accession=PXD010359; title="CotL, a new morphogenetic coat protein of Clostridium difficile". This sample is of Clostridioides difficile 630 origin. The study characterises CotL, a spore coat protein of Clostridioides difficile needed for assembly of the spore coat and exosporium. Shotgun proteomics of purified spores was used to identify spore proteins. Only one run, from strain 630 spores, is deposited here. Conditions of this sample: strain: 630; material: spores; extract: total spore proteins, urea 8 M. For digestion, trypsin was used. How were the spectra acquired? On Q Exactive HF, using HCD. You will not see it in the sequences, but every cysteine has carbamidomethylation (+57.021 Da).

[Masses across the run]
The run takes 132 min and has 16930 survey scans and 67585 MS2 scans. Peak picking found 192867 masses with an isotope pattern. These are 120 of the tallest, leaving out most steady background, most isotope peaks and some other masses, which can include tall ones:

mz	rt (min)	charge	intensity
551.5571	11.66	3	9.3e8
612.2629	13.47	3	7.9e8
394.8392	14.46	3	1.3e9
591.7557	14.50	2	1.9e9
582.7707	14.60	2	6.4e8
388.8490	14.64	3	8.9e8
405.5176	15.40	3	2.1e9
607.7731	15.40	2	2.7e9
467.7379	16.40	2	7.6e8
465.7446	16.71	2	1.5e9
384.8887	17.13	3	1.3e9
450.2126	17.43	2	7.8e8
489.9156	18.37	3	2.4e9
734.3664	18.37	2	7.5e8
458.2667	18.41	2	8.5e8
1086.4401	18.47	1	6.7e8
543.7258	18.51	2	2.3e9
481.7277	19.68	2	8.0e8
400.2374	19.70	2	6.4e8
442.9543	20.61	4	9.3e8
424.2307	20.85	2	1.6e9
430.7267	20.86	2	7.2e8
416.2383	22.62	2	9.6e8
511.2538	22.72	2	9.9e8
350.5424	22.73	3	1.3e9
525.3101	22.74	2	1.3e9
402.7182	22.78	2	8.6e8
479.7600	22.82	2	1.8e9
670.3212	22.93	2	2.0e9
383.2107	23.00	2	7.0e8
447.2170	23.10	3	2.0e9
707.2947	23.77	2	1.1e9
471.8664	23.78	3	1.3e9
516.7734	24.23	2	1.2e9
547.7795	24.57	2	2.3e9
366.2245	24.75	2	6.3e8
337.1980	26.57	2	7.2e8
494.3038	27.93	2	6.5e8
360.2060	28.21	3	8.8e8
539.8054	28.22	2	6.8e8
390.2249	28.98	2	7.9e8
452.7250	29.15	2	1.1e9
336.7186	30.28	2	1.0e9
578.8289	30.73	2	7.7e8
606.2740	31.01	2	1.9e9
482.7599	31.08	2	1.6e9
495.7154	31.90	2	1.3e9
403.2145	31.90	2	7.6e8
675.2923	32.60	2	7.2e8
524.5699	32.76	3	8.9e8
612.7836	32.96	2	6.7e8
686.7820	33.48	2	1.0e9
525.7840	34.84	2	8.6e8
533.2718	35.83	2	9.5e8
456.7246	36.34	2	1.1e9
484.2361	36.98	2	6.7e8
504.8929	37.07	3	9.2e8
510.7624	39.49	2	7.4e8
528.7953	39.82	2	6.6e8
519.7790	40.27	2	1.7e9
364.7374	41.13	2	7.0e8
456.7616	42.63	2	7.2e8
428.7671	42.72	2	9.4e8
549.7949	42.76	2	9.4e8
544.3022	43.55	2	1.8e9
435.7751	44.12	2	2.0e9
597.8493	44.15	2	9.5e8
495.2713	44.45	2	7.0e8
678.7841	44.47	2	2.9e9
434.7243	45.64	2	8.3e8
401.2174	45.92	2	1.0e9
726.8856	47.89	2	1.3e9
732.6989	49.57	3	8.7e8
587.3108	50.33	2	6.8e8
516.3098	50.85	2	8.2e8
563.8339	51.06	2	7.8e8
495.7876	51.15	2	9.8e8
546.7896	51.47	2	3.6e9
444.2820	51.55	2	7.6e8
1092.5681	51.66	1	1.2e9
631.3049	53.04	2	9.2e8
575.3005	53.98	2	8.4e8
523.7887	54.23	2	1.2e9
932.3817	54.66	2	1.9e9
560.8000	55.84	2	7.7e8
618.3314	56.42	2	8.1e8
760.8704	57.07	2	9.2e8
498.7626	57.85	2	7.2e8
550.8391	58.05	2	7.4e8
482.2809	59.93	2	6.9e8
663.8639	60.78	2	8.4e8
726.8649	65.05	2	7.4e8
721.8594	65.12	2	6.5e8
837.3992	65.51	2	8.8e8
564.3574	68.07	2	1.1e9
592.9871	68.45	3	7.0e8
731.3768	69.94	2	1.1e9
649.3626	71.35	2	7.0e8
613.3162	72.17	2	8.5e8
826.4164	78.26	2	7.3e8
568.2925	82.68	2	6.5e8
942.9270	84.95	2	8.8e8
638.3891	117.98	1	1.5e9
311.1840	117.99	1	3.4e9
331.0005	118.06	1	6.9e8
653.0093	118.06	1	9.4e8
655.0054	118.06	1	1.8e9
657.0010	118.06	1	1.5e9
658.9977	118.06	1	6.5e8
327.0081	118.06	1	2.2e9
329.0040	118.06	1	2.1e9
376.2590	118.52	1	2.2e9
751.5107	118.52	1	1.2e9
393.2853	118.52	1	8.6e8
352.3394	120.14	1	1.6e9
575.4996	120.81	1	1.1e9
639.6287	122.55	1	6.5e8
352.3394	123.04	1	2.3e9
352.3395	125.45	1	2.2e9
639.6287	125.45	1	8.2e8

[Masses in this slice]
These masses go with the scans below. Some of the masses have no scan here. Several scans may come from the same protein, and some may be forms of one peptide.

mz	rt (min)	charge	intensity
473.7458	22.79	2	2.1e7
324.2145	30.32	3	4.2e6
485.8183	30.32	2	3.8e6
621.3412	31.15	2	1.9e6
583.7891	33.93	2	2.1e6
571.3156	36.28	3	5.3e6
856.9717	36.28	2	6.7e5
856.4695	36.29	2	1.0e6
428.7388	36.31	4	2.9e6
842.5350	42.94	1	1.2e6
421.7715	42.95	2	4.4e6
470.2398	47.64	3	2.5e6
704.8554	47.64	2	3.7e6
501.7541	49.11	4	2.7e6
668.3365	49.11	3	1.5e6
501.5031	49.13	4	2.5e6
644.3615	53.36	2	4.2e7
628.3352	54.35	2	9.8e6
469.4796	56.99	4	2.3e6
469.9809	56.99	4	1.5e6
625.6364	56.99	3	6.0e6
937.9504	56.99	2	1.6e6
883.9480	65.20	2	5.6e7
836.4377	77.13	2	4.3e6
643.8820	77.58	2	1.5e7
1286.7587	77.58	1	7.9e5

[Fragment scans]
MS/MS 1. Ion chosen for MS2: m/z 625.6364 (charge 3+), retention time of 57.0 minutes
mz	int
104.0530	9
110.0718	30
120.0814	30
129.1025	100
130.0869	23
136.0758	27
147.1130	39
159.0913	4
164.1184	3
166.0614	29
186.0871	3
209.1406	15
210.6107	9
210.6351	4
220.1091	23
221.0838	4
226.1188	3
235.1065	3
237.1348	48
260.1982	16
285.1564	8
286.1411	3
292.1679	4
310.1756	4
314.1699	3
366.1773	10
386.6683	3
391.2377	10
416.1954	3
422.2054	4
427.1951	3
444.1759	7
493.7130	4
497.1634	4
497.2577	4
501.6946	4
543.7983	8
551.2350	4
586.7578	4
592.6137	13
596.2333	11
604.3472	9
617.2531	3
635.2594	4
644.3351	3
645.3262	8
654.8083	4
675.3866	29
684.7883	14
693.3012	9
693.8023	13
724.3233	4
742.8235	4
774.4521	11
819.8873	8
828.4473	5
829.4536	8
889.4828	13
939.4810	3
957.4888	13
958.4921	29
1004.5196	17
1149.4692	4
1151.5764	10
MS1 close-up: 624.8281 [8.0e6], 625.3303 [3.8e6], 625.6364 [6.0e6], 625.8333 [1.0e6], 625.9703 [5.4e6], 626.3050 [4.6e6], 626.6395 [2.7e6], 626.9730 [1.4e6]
Best candidate: VHEDDKFDDVANVMIK (confidence 0.99)
Fragment matches: y1 = 147.1130 | y2 = 260.1982 | y3 = 391.2377 | y5 = 604.3472 | y6 = 675.3866 | y7 = 774.4521 | y8 = 889.4828 | y9 = 1004.5196 | y10 = 1151.5764 | y14++ = 819.8873 | y15+++ = 592.6137 | b2 = 237.1348 | b3 = 366.1773 | b5 = 596.2333 | b6 = 724.3233 | b8++ = 493.7130 | b9++ = 551.2350 | b12++ = 693.3012 | y1-H2O = 129.1025 | y1-NH3 = 130.0869 | b7-H2O++ = 427.1951 | b12-NH3++ = 684.7883 | a2 = 209.1406 | internal-AN = 186.0871 | internal-VAN = 285.1564 | internal-DVA = 286.1411 | internal-ANVM = 416.1954 | internal-HEDD = 497.1634 | immonium M = 104.0530 | immonium H = 110.0718 | immonium F = 120.0814 | b12++ isotope = 693.8023

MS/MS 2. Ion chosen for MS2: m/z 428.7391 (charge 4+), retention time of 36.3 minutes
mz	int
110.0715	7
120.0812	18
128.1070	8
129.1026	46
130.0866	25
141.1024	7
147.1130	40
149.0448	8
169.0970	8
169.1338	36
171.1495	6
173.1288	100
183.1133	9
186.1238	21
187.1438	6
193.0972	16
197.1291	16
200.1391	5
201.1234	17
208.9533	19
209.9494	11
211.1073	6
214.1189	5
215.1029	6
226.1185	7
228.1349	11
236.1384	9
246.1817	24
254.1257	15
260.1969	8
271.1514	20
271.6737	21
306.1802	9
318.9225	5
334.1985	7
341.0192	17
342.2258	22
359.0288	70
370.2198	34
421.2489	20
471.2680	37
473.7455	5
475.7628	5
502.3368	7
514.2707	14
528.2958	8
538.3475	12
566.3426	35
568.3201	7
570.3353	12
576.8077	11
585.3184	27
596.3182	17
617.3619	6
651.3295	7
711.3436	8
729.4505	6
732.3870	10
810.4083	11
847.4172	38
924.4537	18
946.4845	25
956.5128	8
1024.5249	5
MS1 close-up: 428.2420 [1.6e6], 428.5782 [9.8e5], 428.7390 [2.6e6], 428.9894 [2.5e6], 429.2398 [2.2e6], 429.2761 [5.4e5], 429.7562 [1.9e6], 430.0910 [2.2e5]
Best candidate: SINRVPVVDDDNKLK (confidence 0.99)
Fragment matches: y1 = 147.1130 | y2 = 260.1969 | y4 = 502.3368 | y5 = 617.3619 | y6 = 732.3870 | y7 = 847.4172 | y8 = 946.4845 | y8++ = 473.7455 | b2 = 201.1234 | b4 = 471.2680 | b4++ = 236.1384 | b5 = 570.3353 | b6++ = 334.1985 | y1-H2O = 129.1026 | y1-NH3 = 130.0866 | y9-H2O++ = 514.2707 | b2-H2O = 183.1133 | a2 = 173.1288 | internal-NRV = 370.2198

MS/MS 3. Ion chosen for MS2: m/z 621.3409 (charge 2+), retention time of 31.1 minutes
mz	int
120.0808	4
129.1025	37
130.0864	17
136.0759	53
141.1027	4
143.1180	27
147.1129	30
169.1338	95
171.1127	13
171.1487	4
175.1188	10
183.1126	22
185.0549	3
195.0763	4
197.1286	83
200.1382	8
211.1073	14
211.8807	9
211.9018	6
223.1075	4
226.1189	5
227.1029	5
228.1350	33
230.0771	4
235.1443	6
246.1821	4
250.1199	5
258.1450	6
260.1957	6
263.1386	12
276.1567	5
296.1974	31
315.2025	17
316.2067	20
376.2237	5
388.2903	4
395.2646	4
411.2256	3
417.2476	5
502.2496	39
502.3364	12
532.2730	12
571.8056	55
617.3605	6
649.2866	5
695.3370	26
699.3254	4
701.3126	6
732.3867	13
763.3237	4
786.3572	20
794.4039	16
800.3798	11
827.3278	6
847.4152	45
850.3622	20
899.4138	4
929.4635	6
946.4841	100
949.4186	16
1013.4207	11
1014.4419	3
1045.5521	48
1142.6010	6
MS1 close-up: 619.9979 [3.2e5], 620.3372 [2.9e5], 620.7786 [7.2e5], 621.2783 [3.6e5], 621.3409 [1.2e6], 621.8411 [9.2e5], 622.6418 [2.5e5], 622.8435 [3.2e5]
Against scan 2, the neutral mass is about 470.26 Da lighter. The peaks in common include that scan's y1, y2, y4, y5, y6, y7 and y8.
Best candidate: VPVVDDDNKLK (confidence 0.99)
Fragment matches: y1 = 147.1129 | y2 = 260.1957 | y3 = 388.2903 | y4 = 502.3364 | y5 = 617.3605 | y6 = 732.3867 | y7 = 847.4152 | y8 = 946.4841 | y9 = 1045.5521 | y10 = 1142.6010 | y10++ = 571.8056 | b2 = 197.1286 | b3 = 296.1974 | b4 = 395.2646 | y1-H2O = 129.1025 | y1-NH3 = 130.0864 | y8-NH3 = 929.4635 | a2 = 169.1338 | internal-DN = 230.0771 | internal-PVVD = 411.2256

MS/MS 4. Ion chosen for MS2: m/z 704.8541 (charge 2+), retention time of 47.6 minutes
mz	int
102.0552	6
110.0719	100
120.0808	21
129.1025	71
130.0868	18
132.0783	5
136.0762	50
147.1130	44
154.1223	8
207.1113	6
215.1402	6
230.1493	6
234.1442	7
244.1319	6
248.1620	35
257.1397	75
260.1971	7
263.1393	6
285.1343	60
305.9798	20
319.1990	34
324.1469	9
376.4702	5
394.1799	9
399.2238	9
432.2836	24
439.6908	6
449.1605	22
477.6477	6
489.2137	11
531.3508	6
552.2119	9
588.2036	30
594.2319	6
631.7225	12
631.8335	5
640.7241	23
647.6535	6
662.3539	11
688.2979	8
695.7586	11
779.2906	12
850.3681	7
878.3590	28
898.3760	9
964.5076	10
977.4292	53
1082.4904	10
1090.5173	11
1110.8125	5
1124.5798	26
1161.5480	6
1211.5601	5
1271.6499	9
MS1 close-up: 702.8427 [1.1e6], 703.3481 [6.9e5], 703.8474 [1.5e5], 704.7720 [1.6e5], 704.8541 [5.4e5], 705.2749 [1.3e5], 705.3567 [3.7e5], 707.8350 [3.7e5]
Best candidate: HFGYNCVVIATK (confidence 0.99)
Fragment matches: y1 = 147.1130 | y2 = 248.1620 | y3 = 319.1990 | y4 = 432.2836 | y5 = 531.3508 | y10 = 1124.5798 | y11 = 1271.6499 | b2 = 285.1343 | b6 = 779.2906 | b7 = 878.3590 | b7++ = 439.6908 | b8 = 977.4292 | b8++ = 489.2137 | b9 = 1090.5173 | b10 = 1161.5480 | y1-H2O = 129.1025 | y1-NH3 = 130.0868 | y2-H2O = 230.1493 | b3-H2O = 324.1469 | a2 = 257.1397 | a7 = 850.3681 | immonium H = 110.0719 | immonium F = 120.0808 | immonium Y = 136.0762

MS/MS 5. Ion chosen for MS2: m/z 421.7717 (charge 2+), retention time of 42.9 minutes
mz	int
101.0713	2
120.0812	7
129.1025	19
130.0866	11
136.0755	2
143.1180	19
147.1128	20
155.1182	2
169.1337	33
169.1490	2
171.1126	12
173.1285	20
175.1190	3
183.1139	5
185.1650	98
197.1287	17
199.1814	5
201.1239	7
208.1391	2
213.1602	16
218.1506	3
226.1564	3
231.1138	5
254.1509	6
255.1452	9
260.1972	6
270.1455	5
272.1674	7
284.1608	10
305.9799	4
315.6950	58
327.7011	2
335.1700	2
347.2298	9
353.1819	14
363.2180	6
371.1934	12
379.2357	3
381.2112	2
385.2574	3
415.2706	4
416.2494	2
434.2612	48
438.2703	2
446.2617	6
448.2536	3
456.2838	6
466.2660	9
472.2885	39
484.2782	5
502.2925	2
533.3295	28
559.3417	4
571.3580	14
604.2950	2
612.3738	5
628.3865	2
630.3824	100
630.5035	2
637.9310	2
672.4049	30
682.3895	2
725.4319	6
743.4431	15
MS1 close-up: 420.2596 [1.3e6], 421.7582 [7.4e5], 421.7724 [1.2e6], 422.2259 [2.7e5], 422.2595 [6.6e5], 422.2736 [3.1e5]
Best candidate: VIPVSSLK (confidence 0.98)
Fragment matches: y1 = 147.1128 | y2 = 260.1972 | y3 = 347.2298 | y4 = 434.2612 | y5 = 533.3295 | y6 = 630.3824 | y6++ = 315.6950 | b2 = 213.1602 | y1-H2O = 129.1025 | y1-NH3 = 130.0866 | y4-H2O = 416.2494 | y6-H2O = 612.3738 | a2 = 185.1650 | internal-PV-CO = 169.1337 | internal-SL-CO = 173.1285 | internal-SL-H2O = 183.1139 | internal-PV = 197.1287 | internal-SL = 201.1239 | internal-PVS = 284.1608 | internal-PVSS = 371.1934 | internal-PVSSL = 484.2782

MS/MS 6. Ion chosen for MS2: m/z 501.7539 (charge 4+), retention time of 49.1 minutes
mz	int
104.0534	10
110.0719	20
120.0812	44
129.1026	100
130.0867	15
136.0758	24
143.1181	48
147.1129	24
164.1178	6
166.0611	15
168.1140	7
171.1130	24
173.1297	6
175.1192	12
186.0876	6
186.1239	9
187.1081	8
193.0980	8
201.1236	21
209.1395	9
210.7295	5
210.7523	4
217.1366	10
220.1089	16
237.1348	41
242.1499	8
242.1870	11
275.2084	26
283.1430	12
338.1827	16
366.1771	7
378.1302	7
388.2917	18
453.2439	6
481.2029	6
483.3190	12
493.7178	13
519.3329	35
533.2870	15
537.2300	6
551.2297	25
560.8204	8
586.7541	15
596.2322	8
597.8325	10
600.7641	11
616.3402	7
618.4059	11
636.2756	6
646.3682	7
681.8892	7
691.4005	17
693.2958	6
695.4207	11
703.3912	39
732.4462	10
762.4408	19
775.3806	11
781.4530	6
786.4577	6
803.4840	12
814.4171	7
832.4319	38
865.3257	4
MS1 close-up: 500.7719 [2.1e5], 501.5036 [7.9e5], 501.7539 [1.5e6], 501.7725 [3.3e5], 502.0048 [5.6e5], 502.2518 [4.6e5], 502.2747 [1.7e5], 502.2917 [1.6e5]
Best candidate: VHEDDKFDDVANVMIKK with an M+1 precursor (confidence 0.99)
Fragment matches: y1 = 147.1129 | y2 = 275.2084 | y3 = 388.2917 | y4 = 519.3329 | y5 = 618.4059 | y6 = 732.4462 | y7 = 803.4840 | b2 = 237.1348 | b3 = 366.1771 | b4 = 481.2029 | b5 = 596.2322 | b8++ = 493.7178 | b9++ = 551.2297 | b10++ = 600.7641 | b11++ = 636.2756 | b12++ = 693.2958 | y1-H2O = 129.1026 | y1-NH3 = 130.0867 | y7-NH3 = 786.4577 | a2 = 209.1395 | a3 = 338.1827 | internal-FDD = 378.1302 | immonium M = 104.0534 | immonium H = 110.0719 | immonium F = 120.0812

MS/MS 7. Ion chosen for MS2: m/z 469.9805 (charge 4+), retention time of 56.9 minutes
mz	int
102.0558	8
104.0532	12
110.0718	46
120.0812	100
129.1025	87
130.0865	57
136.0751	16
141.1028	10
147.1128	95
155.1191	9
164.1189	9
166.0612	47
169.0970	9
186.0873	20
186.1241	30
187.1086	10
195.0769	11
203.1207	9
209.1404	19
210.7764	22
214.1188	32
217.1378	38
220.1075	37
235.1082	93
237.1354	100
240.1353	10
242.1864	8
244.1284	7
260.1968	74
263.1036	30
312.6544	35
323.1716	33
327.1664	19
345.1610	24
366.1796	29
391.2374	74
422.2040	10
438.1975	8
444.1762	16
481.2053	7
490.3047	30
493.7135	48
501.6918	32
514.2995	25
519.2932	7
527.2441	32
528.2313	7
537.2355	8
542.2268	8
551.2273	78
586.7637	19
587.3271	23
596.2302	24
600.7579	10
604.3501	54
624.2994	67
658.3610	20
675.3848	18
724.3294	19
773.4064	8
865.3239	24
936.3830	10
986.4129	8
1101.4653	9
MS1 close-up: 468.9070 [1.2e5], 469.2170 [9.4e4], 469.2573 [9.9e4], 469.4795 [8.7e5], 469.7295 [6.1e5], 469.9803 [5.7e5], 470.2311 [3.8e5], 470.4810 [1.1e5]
Best candidate: VHEDDKFDDVANVMIK with an M+2 precursor (confidence 0.99)
Fragment matches: y1 = 147.1128 | y2 = 260.1968 | y3 = 391.2374 | y4 = 490.3047 | y5 = 604.3501 | y6 = 675.3848 | b2 = 237.1354 | b3 = 366.1796 | b4 = 481.2053 | b5 = 596.2302 | b6 = 724.3294 | b8 = 986.4129 | b8++ = 493.7135 | b9++ = 551.2273 | b10++ = 600.7579 | y1-H2O = 129.1025 | y1-NH3 = 130.0865 | y2-H2O = 242.1864 | y5-NH3 = 587.3271 | y6-NH3 = 658.3610 | b9-H2O++ = 542.2268 | a2 = 209.1404 | internal-AN = 186.0873 | internal-NV-CO = 186.1241 | internal-NV = 214.1188 | internal-FD-CO = 235.1082 | internal-DK = 244.1284 | internal-FD = 263.1036 | internal-NVM = 345.1610 | immonium E = 102.0558 | immonium M = 104.0532 | immonium H = 110.0718 | immonium F = 120.0812

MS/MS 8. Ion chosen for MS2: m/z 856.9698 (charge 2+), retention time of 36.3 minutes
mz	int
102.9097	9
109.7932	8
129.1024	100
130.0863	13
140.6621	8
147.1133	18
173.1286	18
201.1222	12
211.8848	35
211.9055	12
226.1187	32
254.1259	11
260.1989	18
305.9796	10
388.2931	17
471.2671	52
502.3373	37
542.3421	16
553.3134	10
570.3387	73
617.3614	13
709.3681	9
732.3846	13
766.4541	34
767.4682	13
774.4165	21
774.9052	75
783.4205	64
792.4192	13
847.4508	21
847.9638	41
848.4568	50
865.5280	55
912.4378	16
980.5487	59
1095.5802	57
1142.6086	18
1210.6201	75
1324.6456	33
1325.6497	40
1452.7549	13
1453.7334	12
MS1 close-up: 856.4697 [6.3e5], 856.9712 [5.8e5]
Best candidate: SINRVPVVDDDNKLK with an M+1 precursor (confidence 0.99)
Fragment matches: y1 = 147.1133 | y2 = 260.1989 | y3 = 388.2931 | y4 = 502.3373 | y5 = 617.3614 | y6 = 732.3846 | y10 = 1142.6086 | b2 = 201.1222 | b4 = 471.2671 | b5 = 570.3387 | b7 = 766.4541 | b8 = 865.5280 | b9 = 980.5487 | b10 = 1095.5802 | b11 = 1210.6201 | b12 = 1324.6456 | b13 = 1452.7549 | b14++ = 783.4205 | y1-H2O = 129.1024 | y1-NH3 = 130.0863 | b5-NH3 = 553.3134 | b14-H2O++ = 774.4165 | b14-NH3++ = 774.9052 | a2 = 173.1286 | a5 = 542.3421 | prec-H2O++ = 847.4508 | prec-NH3++ = 847.9638 | b12 isotope = 1325.6497

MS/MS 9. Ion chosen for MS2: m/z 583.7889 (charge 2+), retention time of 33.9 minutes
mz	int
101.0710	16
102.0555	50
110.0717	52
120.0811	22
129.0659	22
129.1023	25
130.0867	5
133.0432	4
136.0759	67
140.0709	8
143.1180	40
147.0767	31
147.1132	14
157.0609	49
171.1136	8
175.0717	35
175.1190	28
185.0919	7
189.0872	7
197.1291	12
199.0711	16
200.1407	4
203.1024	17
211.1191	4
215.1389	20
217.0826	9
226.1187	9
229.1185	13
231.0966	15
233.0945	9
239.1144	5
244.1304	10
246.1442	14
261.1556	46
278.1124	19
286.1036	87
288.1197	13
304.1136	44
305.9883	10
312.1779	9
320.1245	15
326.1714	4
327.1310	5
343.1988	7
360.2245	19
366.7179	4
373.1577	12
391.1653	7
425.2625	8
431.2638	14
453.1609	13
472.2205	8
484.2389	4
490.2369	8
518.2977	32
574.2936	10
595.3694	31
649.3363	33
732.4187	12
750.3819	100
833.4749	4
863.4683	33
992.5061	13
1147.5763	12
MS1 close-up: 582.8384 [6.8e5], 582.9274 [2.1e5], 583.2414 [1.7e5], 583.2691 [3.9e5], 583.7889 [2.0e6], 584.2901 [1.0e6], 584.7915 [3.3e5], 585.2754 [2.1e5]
Best candidate: SSEITMSAVNK (confidence 0.99)
Fragment matches: y1 = 147.1132 | y2 = 261.1556 | y3 = 360.2245 | y4 = 431.2638 | y5 = 518.2977 | y6 = 649.3363 | y7 = 750.3819 | y8 = 863.4683 | y9 = 992.5061 | b2 = 175.0717 | b3 = 304.1136 | y1-H2O = 129.1023 | y1-NH3 = 130.0867 | y2-NH3 = 244.1304 | y3-NH3 = 343.1988 | b2-H2O = 157.0609 | b3-H2O = 286.1036 | a2 = 147.0767 | internal-AV-CO = 143.1180 | internal-AV = 171.1136 | internal-SE-CO = 189.0872 | internal-IT-H2O = 197.1291 | internal-SE-H2O = 199.0711 | internal-IT = 215.1389 | internal-SE = 217.0826 | internal-TM = 233.0945 | internal-TMSA = 391.1653 | immonium E = 102.0555

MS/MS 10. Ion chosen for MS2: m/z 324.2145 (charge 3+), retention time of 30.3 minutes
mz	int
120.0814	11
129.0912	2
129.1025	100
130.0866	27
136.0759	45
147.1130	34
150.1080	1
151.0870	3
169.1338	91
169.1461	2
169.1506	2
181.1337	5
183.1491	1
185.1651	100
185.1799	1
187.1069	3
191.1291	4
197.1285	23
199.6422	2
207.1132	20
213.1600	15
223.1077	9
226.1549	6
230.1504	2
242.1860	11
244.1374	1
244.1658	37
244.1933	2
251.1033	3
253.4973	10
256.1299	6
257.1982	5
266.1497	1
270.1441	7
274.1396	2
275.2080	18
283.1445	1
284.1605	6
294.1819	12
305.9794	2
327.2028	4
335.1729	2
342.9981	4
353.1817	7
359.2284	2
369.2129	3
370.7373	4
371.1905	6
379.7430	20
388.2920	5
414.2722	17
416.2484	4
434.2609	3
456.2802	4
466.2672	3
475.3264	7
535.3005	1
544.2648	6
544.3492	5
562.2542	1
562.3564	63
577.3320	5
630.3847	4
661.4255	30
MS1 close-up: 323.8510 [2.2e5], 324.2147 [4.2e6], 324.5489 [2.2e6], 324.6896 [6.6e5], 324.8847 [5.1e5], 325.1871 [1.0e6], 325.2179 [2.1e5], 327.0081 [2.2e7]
Against scan 5, this peptide measures about 128.09 Da heavier. The peaks in common include that scan's b2 and y1. Shifted by that mass, divided by the ion's charge: scan 5's y2 to 388.2920 (y3 here), y3 to 475.3264 (y4 here), y4 to 562.3564 (y5 here), y5 to 661.4255 (y6 here), y6++ to 379.7430 (y7++ here).
Best candidate: VIPVSSLKK (confidence 0.99)
Fragment matches: y1 = 147.1130 | y2 = 275.2080 | y3 = 388.2920 | y4 = 475.3264 | y5 = 562.3564 | y6 = 661.4255 | y7++ = 379.7430 | y7+++ = 253.4973 | b2 = 213.1600 | y1-H2O = 129.1025 | y1-NH3 = 130.0866 | y2-H2O = 257.1982 | y5-H2O = 544.3492 | y7-H2O++ = 370.7373 | a2 = 185.1651 | internal-VSS-H2O = 256.1299 | internal-PVS-H2O = 266.1497 | internal-VSS = 274.1396 | internal-PVS = 284.1605 | internal-PVSS = 371.1905 | internal-SSLK = 416.2484

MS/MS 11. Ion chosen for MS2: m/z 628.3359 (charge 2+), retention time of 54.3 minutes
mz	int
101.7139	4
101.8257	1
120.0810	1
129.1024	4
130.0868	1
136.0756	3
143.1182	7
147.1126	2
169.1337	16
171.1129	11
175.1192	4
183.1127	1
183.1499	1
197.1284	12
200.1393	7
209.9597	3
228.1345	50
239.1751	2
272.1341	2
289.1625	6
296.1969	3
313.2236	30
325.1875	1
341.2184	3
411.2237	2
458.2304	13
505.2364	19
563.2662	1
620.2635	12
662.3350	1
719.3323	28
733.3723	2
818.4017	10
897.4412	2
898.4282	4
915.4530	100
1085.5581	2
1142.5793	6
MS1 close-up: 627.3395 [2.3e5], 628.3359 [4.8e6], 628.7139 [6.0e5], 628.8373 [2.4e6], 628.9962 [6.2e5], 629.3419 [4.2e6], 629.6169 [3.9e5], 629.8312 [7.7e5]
Best candidate: IGGLPVVDSENR (confidence 0.99)
Fragment matches: y1 = 175.1192 | y2 = 289.1625 | y4 = 505.2364 | y5 = 620.2635 | y6 = 719.3323 | y7 = 818.4017 | y8 = 915.4530 | y8++ = 458.2304 | y10 = 1085.5581 | y11 = 1142.5793 | b2 = 171.1129 | b3 = 228.1345 | b4 = 341.2184 | y2-NH3 = 272.1341 | y8-H2O = 897.4412 | y8-NH3 = 898.4282 | a2 = 143.1182 | a3 = 200.1393 | a4 = 313.2236 | internal-PV-CO = 169.1337 | internal-PV = 197.1284 | internal-PVV = 296.1969 | internal-GGLP = 325.1875 | internal-PVVD = 411.2237

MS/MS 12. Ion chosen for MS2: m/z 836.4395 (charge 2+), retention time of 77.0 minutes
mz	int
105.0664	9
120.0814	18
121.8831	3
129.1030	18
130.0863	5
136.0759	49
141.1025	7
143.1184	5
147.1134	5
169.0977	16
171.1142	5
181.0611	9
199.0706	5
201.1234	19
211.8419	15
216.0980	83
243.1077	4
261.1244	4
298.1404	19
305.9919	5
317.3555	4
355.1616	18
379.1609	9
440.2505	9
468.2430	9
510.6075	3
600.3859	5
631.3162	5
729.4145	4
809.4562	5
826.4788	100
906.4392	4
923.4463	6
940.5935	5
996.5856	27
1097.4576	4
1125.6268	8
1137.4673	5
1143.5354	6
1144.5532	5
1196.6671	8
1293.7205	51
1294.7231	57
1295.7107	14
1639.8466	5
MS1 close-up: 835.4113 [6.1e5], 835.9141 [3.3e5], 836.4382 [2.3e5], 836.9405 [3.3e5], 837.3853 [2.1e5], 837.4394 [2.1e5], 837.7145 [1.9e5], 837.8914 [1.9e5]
Best candidate: SQYPAEGIPEIALAGR (confidence 0.99)
Fragment matches: y6 = 600.3859 | y8 = 826.4788 | y10 = 996.5856 | y11 = 1125.6268 | y12 = 1196.6671 | y13 = 1293.7205 | b2 = 216.0980 | b3 = 379.1609 | y8-NH3 = 809.4562 | b2-NH3 = 199.0706 | internal-PA-CO = 141.1025 | internal-GI-CO = 143.1184 | internal-PA = 169.0977 | internal-GI = 171.1142 | internal-YP = 261.1244 | internal-PAE = 298.1404 | internal-PAEG = 355.1616 | internal-PAEGI = 468.2430 | immonium Y = 136.0759 | y13 isotope = 1294.7231

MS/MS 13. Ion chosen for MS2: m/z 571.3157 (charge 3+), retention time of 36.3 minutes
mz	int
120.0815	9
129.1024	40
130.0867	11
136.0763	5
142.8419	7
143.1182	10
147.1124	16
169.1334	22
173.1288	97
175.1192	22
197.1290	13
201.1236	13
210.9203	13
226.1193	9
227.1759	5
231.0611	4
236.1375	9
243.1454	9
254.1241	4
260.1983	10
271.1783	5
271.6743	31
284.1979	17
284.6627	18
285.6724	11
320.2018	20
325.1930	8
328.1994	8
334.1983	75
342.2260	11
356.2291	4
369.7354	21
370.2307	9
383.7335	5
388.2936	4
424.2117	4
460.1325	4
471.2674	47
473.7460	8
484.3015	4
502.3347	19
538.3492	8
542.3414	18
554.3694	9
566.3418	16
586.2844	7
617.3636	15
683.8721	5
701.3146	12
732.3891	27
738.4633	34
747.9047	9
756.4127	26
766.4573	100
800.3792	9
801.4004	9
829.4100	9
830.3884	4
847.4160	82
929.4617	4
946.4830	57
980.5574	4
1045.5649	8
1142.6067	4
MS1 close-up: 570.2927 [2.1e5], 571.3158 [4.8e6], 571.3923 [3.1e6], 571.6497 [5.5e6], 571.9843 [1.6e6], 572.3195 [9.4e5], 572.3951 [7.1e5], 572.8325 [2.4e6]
Same neutral mass as scan 2, at another charge and at about the same time. Recurring here: that scan's y1, y2, y4, y5, y6, y7, y8 and y8++.
Best candidate: SINRVPVVDDDNKLK (confidence 0.99)
Fragment matches: y1 = 147.1124 | y2 = 260.1983 | y3 = 388.2936 | y4 = 502.3347 | y5 = 617.3636 | y6 = 732.3891 | y7 = 847.4160 | y7++ = 424.2117 | y8 = 946.4830 | y8++ = 473.7460 | y10 = 1142.6067 | y13++ = 756.4127 | b2 = 201.1236 | b4 = 471.2674 | b4++ = 236.1375 | b5++ = 285.6724 | b6++ = 334.1983 | b7 = 766.4573 | b7++ = 383.7335 | b9 = 980.5574 | y1-H2O = 129.1024 | y1-NH3 = 130.0867 | y7-H2O = 829.4100 | y7-NH3 = 830.3884 | y8-NH3 = 929.4617 | y13-NH3++ = 747.9047 | b6-H2O++ = 325.1930 | a2 = 173.1288 | a7 = 738.4633 | internal-VP-CO = 169.1334 | internal-VP = 197.1290 | internal-DD = 231.0611 | internal-NK = 243.1454 | internal-NKL = 356.2291 | internal-DDDN = 460.1325

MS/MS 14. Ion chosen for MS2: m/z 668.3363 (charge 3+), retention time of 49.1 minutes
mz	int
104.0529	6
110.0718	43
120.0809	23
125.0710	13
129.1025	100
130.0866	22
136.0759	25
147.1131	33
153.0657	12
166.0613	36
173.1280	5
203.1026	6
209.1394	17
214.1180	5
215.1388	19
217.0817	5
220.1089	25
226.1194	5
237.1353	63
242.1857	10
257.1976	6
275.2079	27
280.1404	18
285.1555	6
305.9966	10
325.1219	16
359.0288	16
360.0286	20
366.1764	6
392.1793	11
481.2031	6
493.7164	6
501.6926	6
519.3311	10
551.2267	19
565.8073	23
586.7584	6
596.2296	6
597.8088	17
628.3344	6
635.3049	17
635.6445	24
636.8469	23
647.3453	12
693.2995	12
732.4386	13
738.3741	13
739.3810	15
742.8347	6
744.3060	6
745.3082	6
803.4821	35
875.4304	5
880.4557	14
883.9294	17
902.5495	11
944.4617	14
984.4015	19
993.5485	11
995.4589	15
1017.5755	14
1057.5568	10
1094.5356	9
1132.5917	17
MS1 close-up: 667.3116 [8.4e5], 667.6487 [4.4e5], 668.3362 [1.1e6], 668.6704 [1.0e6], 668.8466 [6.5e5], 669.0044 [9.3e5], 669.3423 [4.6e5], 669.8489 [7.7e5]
Compared with scan 1, this peptide measures about 128.10 Da heavier. Recurring here: that scan's b2, b3, b5, b8++, b9++, b12++ and y1. Moved by the same mass: scan 1's y3 to 519.3311 (y4 here), y5 to 732.4386 (y6 here), y6 to 803.4821 (y7 here), y7 to 902.5495 (y8 here), y8 to 1017.5755 (y9 here).
Best candidate: VHEDDKFDDVANVMIKK (confidence 0.99)
Fragment matches: y1 = 147.1131 | y2 = 275.2079 | y4 = 519.3311 | y6 = 732.4386 | y7 = 803.4821 | y8 = 902.5495 | y9 = 1017.5755 | y10 = 1132.5917 | y15++ = 883.9294 | b2 = 237.1353 | b3 = 366.1764 | b4 = 481.2031 | b5 = 596.2296 | b8++ = 493.7164 | b9++ = 551.2267 | b12++ = 693.2995 | b13++ = 742.8347 | y1-H2O = 129.1025 | y1-NH3 = 130.0866 | y2-H2O = 257.1976 | y15-NH3++ = 875.4304 | a2 = 209.1394 | internal-VAN = 285.1555 | immonium M = 104.0529 | immonium H = 110.0718 | immonium F = 120.0809

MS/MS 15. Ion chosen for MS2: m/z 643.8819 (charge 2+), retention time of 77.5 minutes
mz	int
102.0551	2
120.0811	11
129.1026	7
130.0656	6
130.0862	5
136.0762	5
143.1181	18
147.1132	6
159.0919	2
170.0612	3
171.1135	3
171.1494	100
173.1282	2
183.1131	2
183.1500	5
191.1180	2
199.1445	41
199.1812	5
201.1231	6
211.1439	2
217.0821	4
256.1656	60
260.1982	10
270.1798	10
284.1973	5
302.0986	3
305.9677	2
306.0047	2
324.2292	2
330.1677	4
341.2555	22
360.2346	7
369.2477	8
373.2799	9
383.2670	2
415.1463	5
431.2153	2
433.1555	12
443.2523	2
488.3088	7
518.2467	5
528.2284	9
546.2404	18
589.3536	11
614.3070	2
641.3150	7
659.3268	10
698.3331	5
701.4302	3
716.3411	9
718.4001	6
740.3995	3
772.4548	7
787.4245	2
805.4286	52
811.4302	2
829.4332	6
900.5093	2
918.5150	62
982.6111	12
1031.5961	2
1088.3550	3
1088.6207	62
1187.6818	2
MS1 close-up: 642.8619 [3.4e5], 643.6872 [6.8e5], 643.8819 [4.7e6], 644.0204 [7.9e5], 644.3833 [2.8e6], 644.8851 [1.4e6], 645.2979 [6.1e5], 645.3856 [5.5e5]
Best candidate: VVGIISETDILK (confidence 0.99)
Fragment matches: y1 = 147.1132 | y2 = 260.1982 | y3 = 373.2799 | y4 = 488.3088 | y5 = 589.3536 | y6 = 718.4001 | y7 = 805.4286 | y8 = 918.5150 | y9 = 1031.5961 | y10 = 1088.6207 | y11 = 1187.6818 | b2 = 199.1445 | b3 = 256.1656 | b4 = 369.2477 | y1-H2O = 129.1026 | y1-NH3 = 130.0862 | y7-H2O = 787.4245 | y8-H2O = 900.5093 | a2 = 171.1494 | a4 = 341.2555 | internal-GI-CO = 143.1181 | internal-GI = 171.1135 | internal-IS-CO = 173.1282 | internal-IS-H2O = 183.1131 | internal-IS = 201.1231 | internal-SE = 217.0821 | internal-VGI = 270.1798 | internal-GII = 284.1973 | internal-ISE = 330.1677 | internal-VGII = 383.2670 | internal-ISET = 431.2153 | internal-SETD = 433.1555 | internal-IISE = 443.2523 | immonium E = 102.0551

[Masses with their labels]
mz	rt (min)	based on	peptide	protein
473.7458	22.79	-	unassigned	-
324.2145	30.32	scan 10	VIPVSSLKK	engB
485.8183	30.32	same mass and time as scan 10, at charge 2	VIPVSSLKK	engB
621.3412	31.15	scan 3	VPVVDDDNKLK	Uncharacterized CBS domain protein (Q180W2)
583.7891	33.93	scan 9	SSEITMSAVNK	engB
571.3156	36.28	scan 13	SINRVPVVDDDNKLK	Uncharacterized CBS domain protein (Q180W2)
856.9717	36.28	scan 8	SINRVPVVDDDNKLK with an M+1 precursor	Uncharacterized CBS domain protein (Q180W2)
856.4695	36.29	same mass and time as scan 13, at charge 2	SINRVPVVDDDNKLK	Uncharacterized CBS domain protein (Q180W2)
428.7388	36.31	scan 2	SINRVPVVDDDNKLK	Uncharacterized CBS domain protein (Q180W2)
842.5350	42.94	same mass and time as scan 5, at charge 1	VIPVSSLK	engB
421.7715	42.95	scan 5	VIPVSSLK	engB
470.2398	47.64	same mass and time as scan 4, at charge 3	HFGYNCVVIATK	engB
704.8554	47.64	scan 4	HFGYNCVVIATK	engB
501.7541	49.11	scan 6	VHEDDKFDDVANVMIKK with an M+1 precursor	Uncharacterized CBS domain protein (Q180W2)
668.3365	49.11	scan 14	VHEDDKFDDVANVMIKK	Uncharacterized CBS domain protein (Q180W2)
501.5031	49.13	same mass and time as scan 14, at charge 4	VHEDDKFDDVANVMIKK	Uncharacterized CBS domain protein (Q180W2)
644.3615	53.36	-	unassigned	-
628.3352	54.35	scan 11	IGGLPVVDSENR	Uncharacterized CBS domain protein (Q180W2)
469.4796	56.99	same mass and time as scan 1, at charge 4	VHEDDKFDDVANVMIK	Uncharacterized CBS domain protein (Q180W2)
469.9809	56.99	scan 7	VHEDDKFDDVANVMIK with an M+2 precursor	Uncharacterized CBS domain protein (Q180W2)
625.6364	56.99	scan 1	VHEDDKFDDVANVMIK	Uncharacterized CBS domain protein (Q180W2)
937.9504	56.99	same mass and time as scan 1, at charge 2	VHEDDKFDDVANVMIK	Uncharacterized CBS domain protein (Q180W2)
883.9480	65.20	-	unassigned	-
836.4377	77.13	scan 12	SQYPAEGIPEIALAGR	engB
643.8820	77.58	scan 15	VVGIISETDILK	Uncharacterized CBS domain protein (Q180W2)
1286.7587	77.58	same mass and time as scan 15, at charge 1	VVGIISETDILK	Uncharacterized CBS domain protein (Q180W2)

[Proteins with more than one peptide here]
- Scans 1, 2, 3, 6, 7, 8, 11, 13, 14 and 15: 6 peptides of Uncharacterized CBS domain protein (CD630_34650, Q180W2). These scans cover residues 35-58 and 107-138 of its 153 residues.
- Scans 4, 5, 9, 10 and 12: 5 peptides of Probable GTP-binding protein EngB (engB, Q180E5). These scans cover residues 5-31, 132-143 and 171-179 of its 203 residues.